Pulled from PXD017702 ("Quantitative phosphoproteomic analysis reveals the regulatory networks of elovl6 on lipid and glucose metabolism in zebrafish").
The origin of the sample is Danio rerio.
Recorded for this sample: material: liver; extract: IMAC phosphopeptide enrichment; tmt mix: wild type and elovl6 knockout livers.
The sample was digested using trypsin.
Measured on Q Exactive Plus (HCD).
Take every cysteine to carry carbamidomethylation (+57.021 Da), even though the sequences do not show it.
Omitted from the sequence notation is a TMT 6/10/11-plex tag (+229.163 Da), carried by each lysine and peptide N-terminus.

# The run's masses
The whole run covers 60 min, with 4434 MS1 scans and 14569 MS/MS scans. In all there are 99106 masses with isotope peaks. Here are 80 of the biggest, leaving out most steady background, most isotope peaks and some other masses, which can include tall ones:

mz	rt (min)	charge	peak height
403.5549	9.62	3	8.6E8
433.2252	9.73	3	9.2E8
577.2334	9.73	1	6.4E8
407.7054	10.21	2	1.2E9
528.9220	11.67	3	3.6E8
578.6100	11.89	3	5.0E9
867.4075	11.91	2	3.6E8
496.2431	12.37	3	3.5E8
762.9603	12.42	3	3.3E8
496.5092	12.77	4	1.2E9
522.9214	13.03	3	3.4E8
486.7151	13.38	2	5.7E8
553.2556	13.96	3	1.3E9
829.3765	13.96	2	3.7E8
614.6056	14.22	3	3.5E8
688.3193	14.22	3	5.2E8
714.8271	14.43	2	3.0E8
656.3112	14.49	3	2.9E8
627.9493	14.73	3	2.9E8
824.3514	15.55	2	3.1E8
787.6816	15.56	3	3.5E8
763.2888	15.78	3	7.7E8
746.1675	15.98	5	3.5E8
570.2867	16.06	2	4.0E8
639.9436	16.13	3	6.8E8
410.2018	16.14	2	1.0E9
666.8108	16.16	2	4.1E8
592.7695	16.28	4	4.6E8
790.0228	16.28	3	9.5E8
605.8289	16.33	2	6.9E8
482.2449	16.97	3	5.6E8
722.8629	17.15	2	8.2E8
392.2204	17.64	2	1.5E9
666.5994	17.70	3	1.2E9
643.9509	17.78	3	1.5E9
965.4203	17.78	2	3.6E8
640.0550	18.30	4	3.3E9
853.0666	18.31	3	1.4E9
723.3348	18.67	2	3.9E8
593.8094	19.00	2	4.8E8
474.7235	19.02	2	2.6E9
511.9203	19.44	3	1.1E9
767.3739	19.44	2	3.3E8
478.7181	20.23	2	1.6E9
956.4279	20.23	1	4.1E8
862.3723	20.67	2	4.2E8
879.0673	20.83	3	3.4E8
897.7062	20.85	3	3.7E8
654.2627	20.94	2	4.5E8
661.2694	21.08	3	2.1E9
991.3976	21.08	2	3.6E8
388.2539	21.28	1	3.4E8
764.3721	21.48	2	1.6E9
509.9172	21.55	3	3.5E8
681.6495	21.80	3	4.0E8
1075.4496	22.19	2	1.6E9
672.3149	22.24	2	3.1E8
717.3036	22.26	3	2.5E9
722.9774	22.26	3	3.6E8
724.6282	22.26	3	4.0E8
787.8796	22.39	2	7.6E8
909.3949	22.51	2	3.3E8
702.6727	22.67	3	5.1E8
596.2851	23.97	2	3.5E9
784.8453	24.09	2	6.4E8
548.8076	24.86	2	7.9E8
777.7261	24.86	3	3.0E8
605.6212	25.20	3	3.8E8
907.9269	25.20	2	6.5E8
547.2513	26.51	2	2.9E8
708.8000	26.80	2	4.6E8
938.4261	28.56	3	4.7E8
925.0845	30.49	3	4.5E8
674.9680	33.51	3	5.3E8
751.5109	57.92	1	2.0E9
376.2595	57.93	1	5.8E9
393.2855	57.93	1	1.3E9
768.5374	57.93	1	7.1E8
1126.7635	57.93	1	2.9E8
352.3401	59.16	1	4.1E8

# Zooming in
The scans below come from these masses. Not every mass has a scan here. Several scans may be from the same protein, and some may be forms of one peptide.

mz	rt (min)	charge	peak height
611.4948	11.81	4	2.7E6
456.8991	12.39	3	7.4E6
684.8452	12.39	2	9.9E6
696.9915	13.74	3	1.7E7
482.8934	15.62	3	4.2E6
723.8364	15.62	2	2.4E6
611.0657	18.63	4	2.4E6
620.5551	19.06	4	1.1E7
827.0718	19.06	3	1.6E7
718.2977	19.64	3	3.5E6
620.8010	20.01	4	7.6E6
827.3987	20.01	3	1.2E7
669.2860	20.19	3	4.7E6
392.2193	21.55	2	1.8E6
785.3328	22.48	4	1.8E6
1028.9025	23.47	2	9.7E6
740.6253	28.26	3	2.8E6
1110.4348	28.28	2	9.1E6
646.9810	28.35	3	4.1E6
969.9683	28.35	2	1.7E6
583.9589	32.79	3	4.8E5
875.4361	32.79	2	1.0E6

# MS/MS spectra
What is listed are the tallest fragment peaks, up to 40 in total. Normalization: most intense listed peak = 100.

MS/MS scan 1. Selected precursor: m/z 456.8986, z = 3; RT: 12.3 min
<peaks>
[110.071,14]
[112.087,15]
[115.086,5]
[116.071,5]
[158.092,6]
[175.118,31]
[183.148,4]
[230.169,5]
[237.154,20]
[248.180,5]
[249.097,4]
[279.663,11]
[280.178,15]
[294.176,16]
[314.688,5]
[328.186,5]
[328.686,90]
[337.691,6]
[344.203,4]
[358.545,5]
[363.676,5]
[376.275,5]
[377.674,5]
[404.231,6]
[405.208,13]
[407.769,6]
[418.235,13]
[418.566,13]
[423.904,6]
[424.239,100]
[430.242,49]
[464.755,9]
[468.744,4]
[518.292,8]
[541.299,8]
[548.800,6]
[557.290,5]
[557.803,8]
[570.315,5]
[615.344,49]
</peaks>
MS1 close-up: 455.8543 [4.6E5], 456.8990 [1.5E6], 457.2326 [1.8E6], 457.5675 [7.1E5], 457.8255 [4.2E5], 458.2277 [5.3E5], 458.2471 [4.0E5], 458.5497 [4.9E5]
Peak annotations: 112.087: Imm-R-17, 158.092: y(1)-17, 175.118: y(1), 230.169: cleaved tag, 237.154: b(2)(2+), 294.176: b(3)(2+), 328.686: b(4)-98(2+), 377.674: b(4)(2+), 405.208: y(3), 424.239: prec-98(3+), 518.292: y(4), 548.800: b(8)-98(2+), 570.315: b(3)-17, 615.344: y(5)
Proposed peptide: SRNS(ph)PITER
Estimated probability: 99%
Alternative assignments: none

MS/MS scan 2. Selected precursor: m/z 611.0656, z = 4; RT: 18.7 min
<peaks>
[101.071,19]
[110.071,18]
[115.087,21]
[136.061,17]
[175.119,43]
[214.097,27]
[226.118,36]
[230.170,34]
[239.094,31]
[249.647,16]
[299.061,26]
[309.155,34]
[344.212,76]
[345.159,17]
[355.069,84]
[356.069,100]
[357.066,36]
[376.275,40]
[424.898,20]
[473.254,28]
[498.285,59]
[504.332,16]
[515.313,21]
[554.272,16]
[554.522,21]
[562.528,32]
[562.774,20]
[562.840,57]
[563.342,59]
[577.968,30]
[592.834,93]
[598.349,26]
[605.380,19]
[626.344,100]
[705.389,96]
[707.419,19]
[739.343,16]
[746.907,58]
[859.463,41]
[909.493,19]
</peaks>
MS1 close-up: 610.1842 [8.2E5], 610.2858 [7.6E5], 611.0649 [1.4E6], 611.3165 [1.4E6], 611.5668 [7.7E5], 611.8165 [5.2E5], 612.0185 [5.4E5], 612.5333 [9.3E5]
Peak annotations: 101.071: Imm-Q, 110.071: Imm-H, 175.119: y(1), 230.170: cleaved tag, 344.212: b(1), 498.285: b(3), 592.834: y(11)(2+), 598.349: a(4), 626.344: b(4), 705.389: y(13)(2+), 707.419: y(7), 746.907: y(14)-98(2+), 859.463: y(16)-98(2+)
Proposed peptide: NPGQPQT(ph)PQPHSRPPPAIGR
Estimated probability: 90%
Alternative assignments: none

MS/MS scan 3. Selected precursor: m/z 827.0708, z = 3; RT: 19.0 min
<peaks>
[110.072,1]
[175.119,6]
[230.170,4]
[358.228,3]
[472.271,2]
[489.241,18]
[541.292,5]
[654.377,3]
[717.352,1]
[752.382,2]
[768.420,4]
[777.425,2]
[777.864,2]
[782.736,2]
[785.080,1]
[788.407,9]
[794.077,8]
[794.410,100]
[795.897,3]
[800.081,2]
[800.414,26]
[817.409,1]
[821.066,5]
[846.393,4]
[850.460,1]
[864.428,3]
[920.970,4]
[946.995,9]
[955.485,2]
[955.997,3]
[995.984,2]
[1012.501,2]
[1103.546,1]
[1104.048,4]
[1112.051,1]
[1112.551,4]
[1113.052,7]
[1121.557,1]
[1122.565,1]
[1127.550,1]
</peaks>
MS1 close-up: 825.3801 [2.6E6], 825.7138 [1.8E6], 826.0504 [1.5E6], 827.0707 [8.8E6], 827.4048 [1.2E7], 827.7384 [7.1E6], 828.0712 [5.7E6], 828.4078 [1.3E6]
Peak annotations: 110.072: Imm-H, 175.119: y(1), 230.170: cleaved tag, 358.228: b(1), 472.271: b(2), 489.241: y(4), 541.292: b(3)-98, 654.377: b(4)-98, 717.352: y(6), 752.382: y(11)(2+), 768.420: b(10)-98(2+), 794.410: prec-98(3+), 795.897: y(12)(2+), 817.409: b(10)(2+), 821.066: prec-18(3+), 846.393: y(7), 864.428: y(13)(2+), 920.970: y(14)(2+), 946.995: b(13)-98(2+), 955.485: y(15)-98(2+), 995.984: b(13)(2+), 1012.501: y(16)-98(2+), 1104.048: b(16)-98(2+)
Proposed peptide: QNS(ph)IHSGQKDELDGQER
Estimated probability: 99%
Alternative assignments: none

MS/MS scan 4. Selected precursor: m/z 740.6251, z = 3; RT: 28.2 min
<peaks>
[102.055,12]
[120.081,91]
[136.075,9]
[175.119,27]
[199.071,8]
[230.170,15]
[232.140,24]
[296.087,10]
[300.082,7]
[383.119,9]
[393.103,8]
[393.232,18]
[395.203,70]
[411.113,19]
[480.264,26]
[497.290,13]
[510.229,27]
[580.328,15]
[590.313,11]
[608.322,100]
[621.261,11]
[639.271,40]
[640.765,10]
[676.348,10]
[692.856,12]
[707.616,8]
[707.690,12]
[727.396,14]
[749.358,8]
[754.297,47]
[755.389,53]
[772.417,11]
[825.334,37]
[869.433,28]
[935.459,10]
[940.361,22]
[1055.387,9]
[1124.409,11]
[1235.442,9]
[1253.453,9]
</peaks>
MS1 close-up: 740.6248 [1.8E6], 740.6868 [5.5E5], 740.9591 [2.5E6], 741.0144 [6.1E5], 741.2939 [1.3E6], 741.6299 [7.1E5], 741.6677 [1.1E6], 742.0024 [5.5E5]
Peak annotations: 102.055: Imm-E, 120.081: Imm-F, 136.075: Imm-Y, 175.119: y(1), 230.170: cleaved tag, 232.140: y(2), 393.232: b(1), 395.203: y(3), 480.264: b(2), 510.229: y(4), 580.328: a(3), 590.313: b(3)-18, 608.322: b(3), 621.261: y(5)-18, 639.271: y(5), 727.396: a(4), 754.297: y(6), 755.389: b(4), 825.334: y(7), 869.433: b(5), 940.361: y(8), 1055.387: y(9), 1124.409: y(10)-98, 1253.453: y(11)-98
Proposed peptide: YSQFNES(ph)DDADEDYGR
Estimated probability: 99%
Alternative assignments: none

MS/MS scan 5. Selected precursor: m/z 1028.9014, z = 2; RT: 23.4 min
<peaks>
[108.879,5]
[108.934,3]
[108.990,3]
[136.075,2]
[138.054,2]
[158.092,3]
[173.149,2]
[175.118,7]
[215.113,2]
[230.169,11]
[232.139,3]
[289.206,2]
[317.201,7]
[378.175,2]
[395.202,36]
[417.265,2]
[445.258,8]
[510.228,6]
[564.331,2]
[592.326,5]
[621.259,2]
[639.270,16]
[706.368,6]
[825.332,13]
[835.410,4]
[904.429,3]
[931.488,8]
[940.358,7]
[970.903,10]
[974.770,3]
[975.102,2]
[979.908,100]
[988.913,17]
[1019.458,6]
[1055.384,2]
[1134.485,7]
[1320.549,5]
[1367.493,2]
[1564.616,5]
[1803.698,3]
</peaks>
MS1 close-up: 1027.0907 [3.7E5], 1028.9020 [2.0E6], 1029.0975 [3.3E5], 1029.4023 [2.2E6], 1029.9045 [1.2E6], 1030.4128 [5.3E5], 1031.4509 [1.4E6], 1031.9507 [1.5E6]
Compared with scan 4, the neutral mass is about 163.07 Da lighter. Shared peaks include that scan's y(1), y(2), y(3), y(4), y(5), y(7), y(8) and y(9). Shifted by that mass: scan 4's b(2) to 317.201 (b(1) here), b(3) to 445.258 (b(2) here), b(4) to 592.326 (b(3) here), b(5) to 706.368 (b(4) here).
Peak annotations: 136.075: Imm-Y, 158.092: y(1)-17, 175.118: y(1), 215.113: y(2)-17, 230.169: cleaved tag, 232.139: y(2), 289.206: a(1), 317.201: b(1), 378.175: y(3)-17, 395.202: y(3), 417.265: a(2), 445.258: b(2), 510.228: y(4), 564.331: a(3), 592.326: b(3), 621.259: y(5)-18, 639.270: y(5), 706.368: b(4), 825.332: y(7), 835.410: b(5), 904.429: b(6)-98, 940.358: y(8), 979.908: prec-98(2+), 1019.458: b(7)-98, 1055.384: y(9), 1134.485: b(8)-98, 1320.549: b(10)-98, 1367.493: y(12)-98, 1564.616: b(12)-98
Proposed peptide: SQFNES(ph)DDADEDYGR
Estimated probability: 99%
Alternative assignments: none

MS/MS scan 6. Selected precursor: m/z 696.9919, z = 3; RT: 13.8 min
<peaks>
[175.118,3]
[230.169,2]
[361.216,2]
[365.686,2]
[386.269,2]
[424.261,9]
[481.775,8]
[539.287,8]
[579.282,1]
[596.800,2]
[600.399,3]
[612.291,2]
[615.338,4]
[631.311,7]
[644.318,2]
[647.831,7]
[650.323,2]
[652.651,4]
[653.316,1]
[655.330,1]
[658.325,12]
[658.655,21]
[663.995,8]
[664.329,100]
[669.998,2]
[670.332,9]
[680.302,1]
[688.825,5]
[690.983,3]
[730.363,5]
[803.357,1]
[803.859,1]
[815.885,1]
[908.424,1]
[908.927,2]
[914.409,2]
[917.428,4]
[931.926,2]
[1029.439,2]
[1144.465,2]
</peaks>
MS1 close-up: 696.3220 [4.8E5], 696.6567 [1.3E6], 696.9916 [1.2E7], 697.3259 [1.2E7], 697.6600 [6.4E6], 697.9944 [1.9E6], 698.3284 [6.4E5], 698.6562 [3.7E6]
Peak annotations: 175.118: y(1), 230.169: cleaved tag, 361.216: y(3), 365.686: b(5)(2+), 386.269: b(1), 424.261: y(5)(2+), 481.775: y(6)(2+), 539.287: y(7)(2+), 596.800: y(8)(2+), 615.338: b(4), 631.311: y(9)-98(2+), 664.329: prec-98(3+), 680.302: y(9)(2+), 688.825: y(10)-98(2+), 690.983: prec-18(3+), 730.363: b(5), 803.357: y(13)-98(2+), 803.859: y(13)-98(2+) iso1, 815.885: b(11)-98(2+), 908.927: b(13)-98(2+), 914.409: b(12)(2+), 1029.439: b(8)-98, 1144.465: b(9)-98
Proposed peptide: RGGDDS(ph)DDDKEVSR
Estimated probability: 99%
Alternative assignments: none

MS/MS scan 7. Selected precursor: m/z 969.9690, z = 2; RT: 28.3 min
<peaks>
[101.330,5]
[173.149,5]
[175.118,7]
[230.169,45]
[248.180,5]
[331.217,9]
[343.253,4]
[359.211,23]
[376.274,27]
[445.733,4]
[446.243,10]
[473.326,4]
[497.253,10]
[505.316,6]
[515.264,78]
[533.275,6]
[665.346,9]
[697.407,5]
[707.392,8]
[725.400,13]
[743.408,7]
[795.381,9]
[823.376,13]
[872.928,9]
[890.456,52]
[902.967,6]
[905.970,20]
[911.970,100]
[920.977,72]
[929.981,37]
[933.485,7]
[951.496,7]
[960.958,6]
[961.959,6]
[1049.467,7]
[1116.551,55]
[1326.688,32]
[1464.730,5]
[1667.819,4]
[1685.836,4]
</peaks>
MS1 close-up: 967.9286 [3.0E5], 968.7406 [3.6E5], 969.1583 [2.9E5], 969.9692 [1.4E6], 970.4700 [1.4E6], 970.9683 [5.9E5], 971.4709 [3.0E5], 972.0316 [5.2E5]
Peak annotations: 230.169: cleaved tag, 331.217: a(1), 359.211: b(1), 376.274: y(1), 446.243: b(2), 505.316: y(2), 515.264: b(3)-98, 665.346: y(3), 725.400: b(5)-98, 795.381: a(5), 823.376: b(5), 890.456: y(5), 920.977: prec-98(2+), 951.496: b(7)-98, 960.958: prec-18(2+), 1049.467: b(7), 1116.551: y(7), 1326.688: y(9)
Proposed peptide: ESS(ph)PLPEPQCEK
Estimated probability: 99%
Alternative assignments: none

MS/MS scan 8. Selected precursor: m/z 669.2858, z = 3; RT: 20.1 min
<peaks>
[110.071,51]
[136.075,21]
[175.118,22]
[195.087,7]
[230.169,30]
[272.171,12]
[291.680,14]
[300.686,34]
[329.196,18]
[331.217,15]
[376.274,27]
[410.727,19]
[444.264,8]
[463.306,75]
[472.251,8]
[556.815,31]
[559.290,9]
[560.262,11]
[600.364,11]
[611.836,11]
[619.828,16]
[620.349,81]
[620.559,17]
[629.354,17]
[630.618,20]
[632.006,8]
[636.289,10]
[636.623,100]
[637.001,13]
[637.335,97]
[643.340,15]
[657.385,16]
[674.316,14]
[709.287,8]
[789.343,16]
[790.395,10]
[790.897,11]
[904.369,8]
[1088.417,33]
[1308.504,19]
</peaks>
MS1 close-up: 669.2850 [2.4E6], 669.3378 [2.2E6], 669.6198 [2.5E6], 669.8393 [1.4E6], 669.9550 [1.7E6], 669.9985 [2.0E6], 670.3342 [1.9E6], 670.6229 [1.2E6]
Peak annotations: 110.071: Imm-H, 136.075: Imm-Y, 195.087: GH internal, 230.169: cleaved tag, 291.680: y(3)-18(2+), 300.686: y(3)(2+), 329.196: y(4)(2+), 376.274: y(1), 410.727: y(5)(2+), 444.264: b(2), 463.306: y(2), 559.290: b(3), 560.262: y(8)-98(2+), 600.364: y(3), 636.623: prec-98(3+), 657.385: y(4), 674.316: b(4), 789.343: b(5), 904.369: b(6), 1088.417: b(8)-98, 1308.504: b(10)-98
Proposed peptide: VDDDDDS(ph)DYGHSK
Estimated probability: 99%
Alternative assignments: none

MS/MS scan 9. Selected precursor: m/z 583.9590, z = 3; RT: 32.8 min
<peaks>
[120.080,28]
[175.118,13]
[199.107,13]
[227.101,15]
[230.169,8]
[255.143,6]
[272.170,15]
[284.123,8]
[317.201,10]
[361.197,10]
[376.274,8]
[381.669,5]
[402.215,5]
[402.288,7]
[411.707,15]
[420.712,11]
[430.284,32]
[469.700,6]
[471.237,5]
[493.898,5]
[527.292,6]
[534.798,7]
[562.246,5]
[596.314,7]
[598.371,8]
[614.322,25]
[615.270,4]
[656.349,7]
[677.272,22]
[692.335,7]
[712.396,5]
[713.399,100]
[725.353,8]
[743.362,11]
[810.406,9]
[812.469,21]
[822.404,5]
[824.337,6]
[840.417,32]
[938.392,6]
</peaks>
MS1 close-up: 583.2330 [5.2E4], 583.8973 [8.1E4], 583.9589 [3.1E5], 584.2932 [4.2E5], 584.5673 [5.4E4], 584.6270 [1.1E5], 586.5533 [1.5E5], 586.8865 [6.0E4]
Peak annotations: 175.118: y(1), 199.107: PE-28 internal, 227.101: PE internal, 230.169: cleaved tag, 255.143: y(2)-17, 272.170: y(2), 284.123: PAD internal, 317.201: b(1), 402.288: a(2), 420.712: y(8)-98(2+), 430.284: b(2), 469.700: y(8)(2+), 527.292: y(5)-98, 598.371: b(4), 614.322: y(6)-98, 713.399: b(5), 743.362: y(7)-98, 812.469: b(6), 840.417: y(8)-98, 938.392: y(8)
Proposed peptide: SLPADVPESS(ph)SVPR
Estimated probability: 50%
Alternative assignments: SLPADVPESSS(ph)VPR 40%; SLPADVPES(ph)SSVPR 5%
Too few site-determining ions to place the modification firmly.

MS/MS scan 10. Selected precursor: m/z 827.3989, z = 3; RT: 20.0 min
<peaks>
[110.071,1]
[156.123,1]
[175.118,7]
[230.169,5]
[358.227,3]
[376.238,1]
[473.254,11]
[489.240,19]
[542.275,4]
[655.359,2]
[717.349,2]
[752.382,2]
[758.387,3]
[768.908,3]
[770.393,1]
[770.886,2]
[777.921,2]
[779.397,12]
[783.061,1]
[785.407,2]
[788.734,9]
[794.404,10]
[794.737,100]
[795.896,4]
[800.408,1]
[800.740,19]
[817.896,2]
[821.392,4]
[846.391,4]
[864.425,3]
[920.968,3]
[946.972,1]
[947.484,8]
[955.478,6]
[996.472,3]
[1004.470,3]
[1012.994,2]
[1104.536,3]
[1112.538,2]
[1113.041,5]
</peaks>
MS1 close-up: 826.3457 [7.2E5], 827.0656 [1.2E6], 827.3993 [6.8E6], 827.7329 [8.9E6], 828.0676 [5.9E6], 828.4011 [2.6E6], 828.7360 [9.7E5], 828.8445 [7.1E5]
Compared with scan 3, this peptide measures about 0.98 Da heavier. The peaks in common include scan 3's y(1), y(4), y(6), y(7), y(11)(2+), y(12)(2+), y(13)(2+) and y(14)(2+). Shifted by that mass, divided by the ion's charge: that scan's b(2) to 473.254, b(10)(2+) to 817.896, b(13)(2+) to 996.472.
Peak annotations: 110.071: Imm-H, 175.118: y(1), 230.169: cleaved tag, 358.227: b(1), 473.254: b(2), 489.240: y(4), 542.275: b(3)-98, 655.359: b(4)-98, 717.349: y(6), 752.382: y(11)(2+), 768.908: b(10)-98(2+), 794.737: prec-98(3+), 795.896: y(12)(2+), 817.896: b(10)(2+), 821.392: prec-18(3+), 846.391: y(7), 864.425: y(13)(2+), 920.968: y(14)(2+), 947.484: b(13)-98(2+), 955.478: y(15)-98(2+), 996.472: b(13)(2+), 1004.470: y(15)(2+), 1012.994: y(16)-98(2+), 1104.536: b(16)-98(2+)
Proposed peptide: QN(deam)S(ph)IHSGQKDELDGQER
Estimated probability: 90%
Alternative assignments: none

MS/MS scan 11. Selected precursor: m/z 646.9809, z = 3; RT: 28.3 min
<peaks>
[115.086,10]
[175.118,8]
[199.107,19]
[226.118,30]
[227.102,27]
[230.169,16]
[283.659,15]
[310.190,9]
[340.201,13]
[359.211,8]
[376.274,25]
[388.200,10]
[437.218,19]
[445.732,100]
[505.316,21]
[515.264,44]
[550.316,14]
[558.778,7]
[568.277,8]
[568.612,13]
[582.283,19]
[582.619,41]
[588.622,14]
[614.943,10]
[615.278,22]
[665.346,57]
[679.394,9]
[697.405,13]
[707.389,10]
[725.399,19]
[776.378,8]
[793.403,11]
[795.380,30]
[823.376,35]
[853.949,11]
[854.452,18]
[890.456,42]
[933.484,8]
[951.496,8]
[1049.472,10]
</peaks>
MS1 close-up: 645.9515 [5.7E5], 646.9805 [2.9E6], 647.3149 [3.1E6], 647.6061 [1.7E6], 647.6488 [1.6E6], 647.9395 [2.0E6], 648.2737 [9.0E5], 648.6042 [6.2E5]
The same neutral mass as scan 7, in a different charge state and at about the same time. The peaks in common include that scan's b(1), b(5), b(7), y(1), y(2), y(3) and y(5).
Peak annotations: 199.107: PE-28 internal, 226.118: PQ internal, 227.102: PE internal, 230.169: cleaved tag, 359.211: b(1), 376.274: y(1), 388.200: y(4)-18(2+), 437.218: y(5)-17(2+), 445.732: y(5)(2+), 505.316: y(2), 515.264: b(3)-98, 558.778: y(7)(2+), 665.346: y(3), 725.399: b(5)-98, 776.378: y(4)-17, 793.403: y(4), 795.380: a(5), 823.376: b(5), 890.456: y(5), 951.496: b(7)-98, 1049.472: b(7)
Proposed peptide: ESS(ph)PLPEPQCEK
Estimated probability: 75%
Alternative assignments: ES(ph)SPLPEPQCEK 20%
Too few site-determining ions to place the modification firmly.

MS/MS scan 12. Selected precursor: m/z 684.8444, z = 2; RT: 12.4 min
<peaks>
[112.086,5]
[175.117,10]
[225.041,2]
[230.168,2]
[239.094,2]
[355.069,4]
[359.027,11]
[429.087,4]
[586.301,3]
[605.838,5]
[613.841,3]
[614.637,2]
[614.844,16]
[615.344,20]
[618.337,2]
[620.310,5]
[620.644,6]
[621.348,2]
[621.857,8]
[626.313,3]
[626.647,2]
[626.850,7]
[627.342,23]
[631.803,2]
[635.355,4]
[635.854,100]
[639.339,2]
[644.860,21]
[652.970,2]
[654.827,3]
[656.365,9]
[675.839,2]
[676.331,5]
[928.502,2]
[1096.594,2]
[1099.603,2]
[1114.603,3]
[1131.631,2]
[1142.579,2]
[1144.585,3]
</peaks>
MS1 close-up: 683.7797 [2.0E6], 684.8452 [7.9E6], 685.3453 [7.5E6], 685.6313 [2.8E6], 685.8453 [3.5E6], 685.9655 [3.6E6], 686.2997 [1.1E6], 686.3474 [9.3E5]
Peak annotations: 112.086: Imm-R-17, 175.117: y(1), 230.168: cleaved tag, 615.344: y(5), 635.854: prec-98(2+), 656.365: b(4)-98, 675.839: prec-18(2+), 676.331: prec-17(2+), 1096.594: b(8)-98
Proposed peptide: SRNS(ph)PITER
Estimated probability: 70%
Alternative assignments: S(ph)RNSPITER 15%
Too few site-determining ions to place the modification firmly.

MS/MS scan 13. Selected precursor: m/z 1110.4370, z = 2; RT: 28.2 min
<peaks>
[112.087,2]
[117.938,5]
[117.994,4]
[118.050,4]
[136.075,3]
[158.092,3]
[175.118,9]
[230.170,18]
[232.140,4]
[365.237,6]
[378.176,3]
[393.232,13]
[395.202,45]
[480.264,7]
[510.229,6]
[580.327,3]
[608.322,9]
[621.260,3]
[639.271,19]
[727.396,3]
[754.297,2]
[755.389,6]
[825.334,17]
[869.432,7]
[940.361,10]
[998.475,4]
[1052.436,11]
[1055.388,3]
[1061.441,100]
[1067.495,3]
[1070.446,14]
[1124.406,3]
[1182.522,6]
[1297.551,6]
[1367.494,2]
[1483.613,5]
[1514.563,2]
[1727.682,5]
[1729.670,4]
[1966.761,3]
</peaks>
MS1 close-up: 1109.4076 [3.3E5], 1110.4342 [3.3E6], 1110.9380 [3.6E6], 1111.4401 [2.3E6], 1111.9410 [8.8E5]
Same neutral mass as scan 4, at another charge and at about the same time. Recurring here: that scan's y(2), y(3), y(4), y(5), y(6), y(7), y(8) and y(9).
Peak annotations: 112.087: Imm-R-17, 136.075: Imm-Y, 158.092: y(1)-17, 175.118: y(1), 230.170: cleaved tag, 232.140: y(2), 365.237: a(1), 378.176: y(3)-17, 393.232: b(1), 395.202: y(3), 480.264: b(2), 510.229: y(4), 580.327: a(3), 608.322: b(3), 621.260: y(5)-18, 639.271: y(5), 727.396: a(4), 754.297: y(6), 755.389: b(4), 825.334: y(7), 869.432: b(5), 940.361: y(8), 998.475: b(6), 1055.388: y(9), 1061.441: prec-98(2+), 1067.495: b(7)-98, 1124.406: y(10)-98, 1182.522: b(8)-98, 1297.551: b(9)-98, 1367.494: y(12)-98, 1483.613: b(11)-98, 1514.563: y(13)-98, 1727.682: b(13)-98
Proposed peptide: YSQFNES(ph)DDADEDYGR
Estimated probability: 99%
Alternative assignments: none

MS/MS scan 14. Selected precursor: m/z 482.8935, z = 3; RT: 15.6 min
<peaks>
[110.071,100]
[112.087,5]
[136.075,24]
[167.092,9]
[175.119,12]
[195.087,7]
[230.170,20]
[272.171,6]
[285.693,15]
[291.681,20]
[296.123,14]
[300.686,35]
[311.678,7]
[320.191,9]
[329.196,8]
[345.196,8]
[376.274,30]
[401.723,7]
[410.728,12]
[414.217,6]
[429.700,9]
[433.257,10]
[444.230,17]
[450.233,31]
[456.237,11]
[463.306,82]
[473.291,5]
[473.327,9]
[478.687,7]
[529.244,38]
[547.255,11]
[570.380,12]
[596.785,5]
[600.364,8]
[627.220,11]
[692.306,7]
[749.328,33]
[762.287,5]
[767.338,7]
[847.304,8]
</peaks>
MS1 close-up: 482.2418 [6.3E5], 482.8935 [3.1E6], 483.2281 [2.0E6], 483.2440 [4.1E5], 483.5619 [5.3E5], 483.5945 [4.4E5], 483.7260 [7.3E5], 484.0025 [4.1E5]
Compared with scan 8, this peptide measures about 559.18 Da lighter. The peaks in common include that scan's y(1), y(2), y(3), y(3)(2+), y(4)(2+) and y(5)(2+). Shifted by that mass: that scan's b(6) to 345.196 (b(1) here).
Peak annotations: 110.071: Imm-H, 136.075: Imm-Y, 167.092: GH-28 internal, 195.087: GH internal, 230.170: cleaved tag, 291.681: y(3)-18(2+), 300.686: y(3)(2+), 320.191: y(4)-18(2+), 329.196: y(4)(2+), 345.196: b(1), 376.274: y(1), 401.723: y(5)-18(2+), 410.728: y(5)(2+), 414.217: b(2)-98, 450.233: prec-98(3+), 463.306: y(2), 529.244: b(3)-98, 600.364: y(3), 627.220: b(3), 692.306: b(4)-98, 749.328: b(5)-98, 847.304: b(5)
Proposed peptide: DS(ph)DYGHSK
Estimated probability: 99%
Alternative assignments: none

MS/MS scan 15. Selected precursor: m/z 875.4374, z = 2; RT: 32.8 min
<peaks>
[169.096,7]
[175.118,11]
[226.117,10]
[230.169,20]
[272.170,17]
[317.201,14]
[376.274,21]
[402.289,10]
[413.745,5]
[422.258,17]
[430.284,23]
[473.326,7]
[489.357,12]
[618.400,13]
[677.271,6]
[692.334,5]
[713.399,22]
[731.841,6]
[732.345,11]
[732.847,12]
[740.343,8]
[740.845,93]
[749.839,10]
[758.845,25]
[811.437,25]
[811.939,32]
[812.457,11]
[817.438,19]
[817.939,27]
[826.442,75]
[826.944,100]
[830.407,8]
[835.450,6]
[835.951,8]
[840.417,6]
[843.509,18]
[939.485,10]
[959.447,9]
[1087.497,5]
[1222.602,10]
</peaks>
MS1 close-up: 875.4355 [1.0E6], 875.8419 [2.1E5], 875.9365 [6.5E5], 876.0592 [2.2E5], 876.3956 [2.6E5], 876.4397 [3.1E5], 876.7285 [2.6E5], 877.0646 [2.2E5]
Peak annotations: 175.118: y(1), 230.169: cleaved tag, 272.170: y(2), 317.201: b(1), 402.289: a(2), 430.284: b(2), 713.399: b(5), 826.442: prec-98(2+), 826.944: prec-98(2+) iso1, 840.417: y(8)-98, 939.485: y(9)-98, 1222.602: y(12)-98
Proposed peptide: SLPADVPES(ph)SSVPR
Estimated probability: 35%
Alternative assignments: SLPADVPESS(ph)SVPR 30%; SLPADVPESSS(ph)VPR 25%
Too few site-determining ions to place the modification firmly.

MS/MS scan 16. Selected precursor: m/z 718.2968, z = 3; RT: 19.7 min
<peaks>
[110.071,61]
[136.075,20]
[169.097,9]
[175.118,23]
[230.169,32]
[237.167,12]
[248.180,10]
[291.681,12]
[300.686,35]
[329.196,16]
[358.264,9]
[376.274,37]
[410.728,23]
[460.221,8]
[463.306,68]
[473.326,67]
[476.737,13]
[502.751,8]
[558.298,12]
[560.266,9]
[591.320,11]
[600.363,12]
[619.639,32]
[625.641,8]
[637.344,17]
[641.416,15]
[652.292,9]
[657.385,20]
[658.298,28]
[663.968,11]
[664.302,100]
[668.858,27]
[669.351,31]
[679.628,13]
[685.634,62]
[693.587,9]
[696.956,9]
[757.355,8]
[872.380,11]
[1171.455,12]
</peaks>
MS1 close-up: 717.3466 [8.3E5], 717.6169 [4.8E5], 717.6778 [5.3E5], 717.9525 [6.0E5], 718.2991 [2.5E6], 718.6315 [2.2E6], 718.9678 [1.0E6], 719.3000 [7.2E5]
Compared with scan 8, this peptide measures about 147.03 Da heavier. Shared peaks include that scan's y(1), y(2), y(3), y(3)(2+), y(4), y(4)(2+) and y(5)(2+).
Peak annotations: 110.071: Imm-H, 136.075: Imm-Y, 230.169: cleaved tag, 291.681: y(3)-18(2+), 300.686: y(3)(2+), 329.196: y(4)(2+), 358.264: y(1)-18, 376.274: y(1), 410.728: y(5)(2+), 463.306: y(2), 502.751: y(7)-98(2+), 560.266: y(8)-98(2+), 600.363: y(3), 657.385: y(4), 685.634: prec-98(3+), 757.355: b(5)-64, 872.380: b(6)-64
Proposed peptide: M(ox)VDDDDDS(ph)DYGHSK
Estimated probability: 99%
Alternative assignments: none

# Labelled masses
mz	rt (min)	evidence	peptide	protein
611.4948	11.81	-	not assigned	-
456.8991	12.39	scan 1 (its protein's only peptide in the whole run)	SRNS(ph)PITER	mark2a (rests on one peptide)
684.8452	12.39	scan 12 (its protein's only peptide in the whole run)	SRNS(ph)PITER (site uncertain)	mark2a (rests on one peptide)
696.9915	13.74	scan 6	RGGDDS(ph)DDDKEVSR	nucks1a
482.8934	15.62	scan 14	DS(ph)DYGHSK	nucks1a
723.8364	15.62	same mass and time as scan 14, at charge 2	DS(ph)DYGHSK	nucks1a
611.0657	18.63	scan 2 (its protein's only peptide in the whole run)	NPGQPQT(ph)PQPHSRPPPAIGR	sav1 (rests on one peptide)
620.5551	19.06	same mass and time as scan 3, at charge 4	QNS(ph)IHSGQKDELDGQER	arhgef15b
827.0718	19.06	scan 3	QNS(ph)IHSGQKDELDGQER	arhgef15b
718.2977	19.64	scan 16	M(ox)VDDDDDS(ph)DYGHSK	nucks1a
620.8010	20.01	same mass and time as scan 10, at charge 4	QN(deam)S(ph)IHSGQKDELDGQER	arhgef15b
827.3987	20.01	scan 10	QN(deam)S(ph)IHSGQKDELDGQER	arhgef15b
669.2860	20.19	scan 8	VDDDDDS(ph)DYGHSK	nucks1a
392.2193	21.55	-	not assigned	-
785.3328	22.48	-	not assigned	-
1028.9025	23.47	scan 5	SQFNES(ph)DDADEDYGR	nucks1a
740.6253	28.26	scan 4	YSQFNES(ph)DDADEDYGR	nucks1a
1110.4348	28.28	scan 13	YSQFNES(ph)DDADEDYGR	nucks1a
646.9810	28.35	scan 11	ESS(ph)PLPEPQCEK (site uncertain)	arhgef15b
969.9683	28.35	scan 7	ESS(ph)PLPEPQCEK	arhgef15b
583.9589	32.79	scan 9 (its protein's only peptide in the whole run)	SLPADVPESS(ph)SVPR (site uncertain)	larp1b (rests on one peptide)
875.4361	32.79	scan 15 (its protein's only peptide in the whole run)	SLPADVPES(ph)SSVPR (site uncertain)	larp1b (rests on one peptide)

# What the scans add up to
- Scans 3, 7, 10 and 11: 2 peptides of Rho guanine nucleotide exchange factor 5 isoform X1 (arhgef15b, A0A8M3BE83). These scans cover residues 107-123 and 151-162 of its 937 residues.
- Scans 4, 5, 6, 8, 13, 14 and 16: 6 peptides of Nuclear casein kinase and cyclin-dependent kinase substrate 1 (nucks1a, Q66I37). These scans cover residues 13-28, 119-132 and 182-195 of its 305 residues.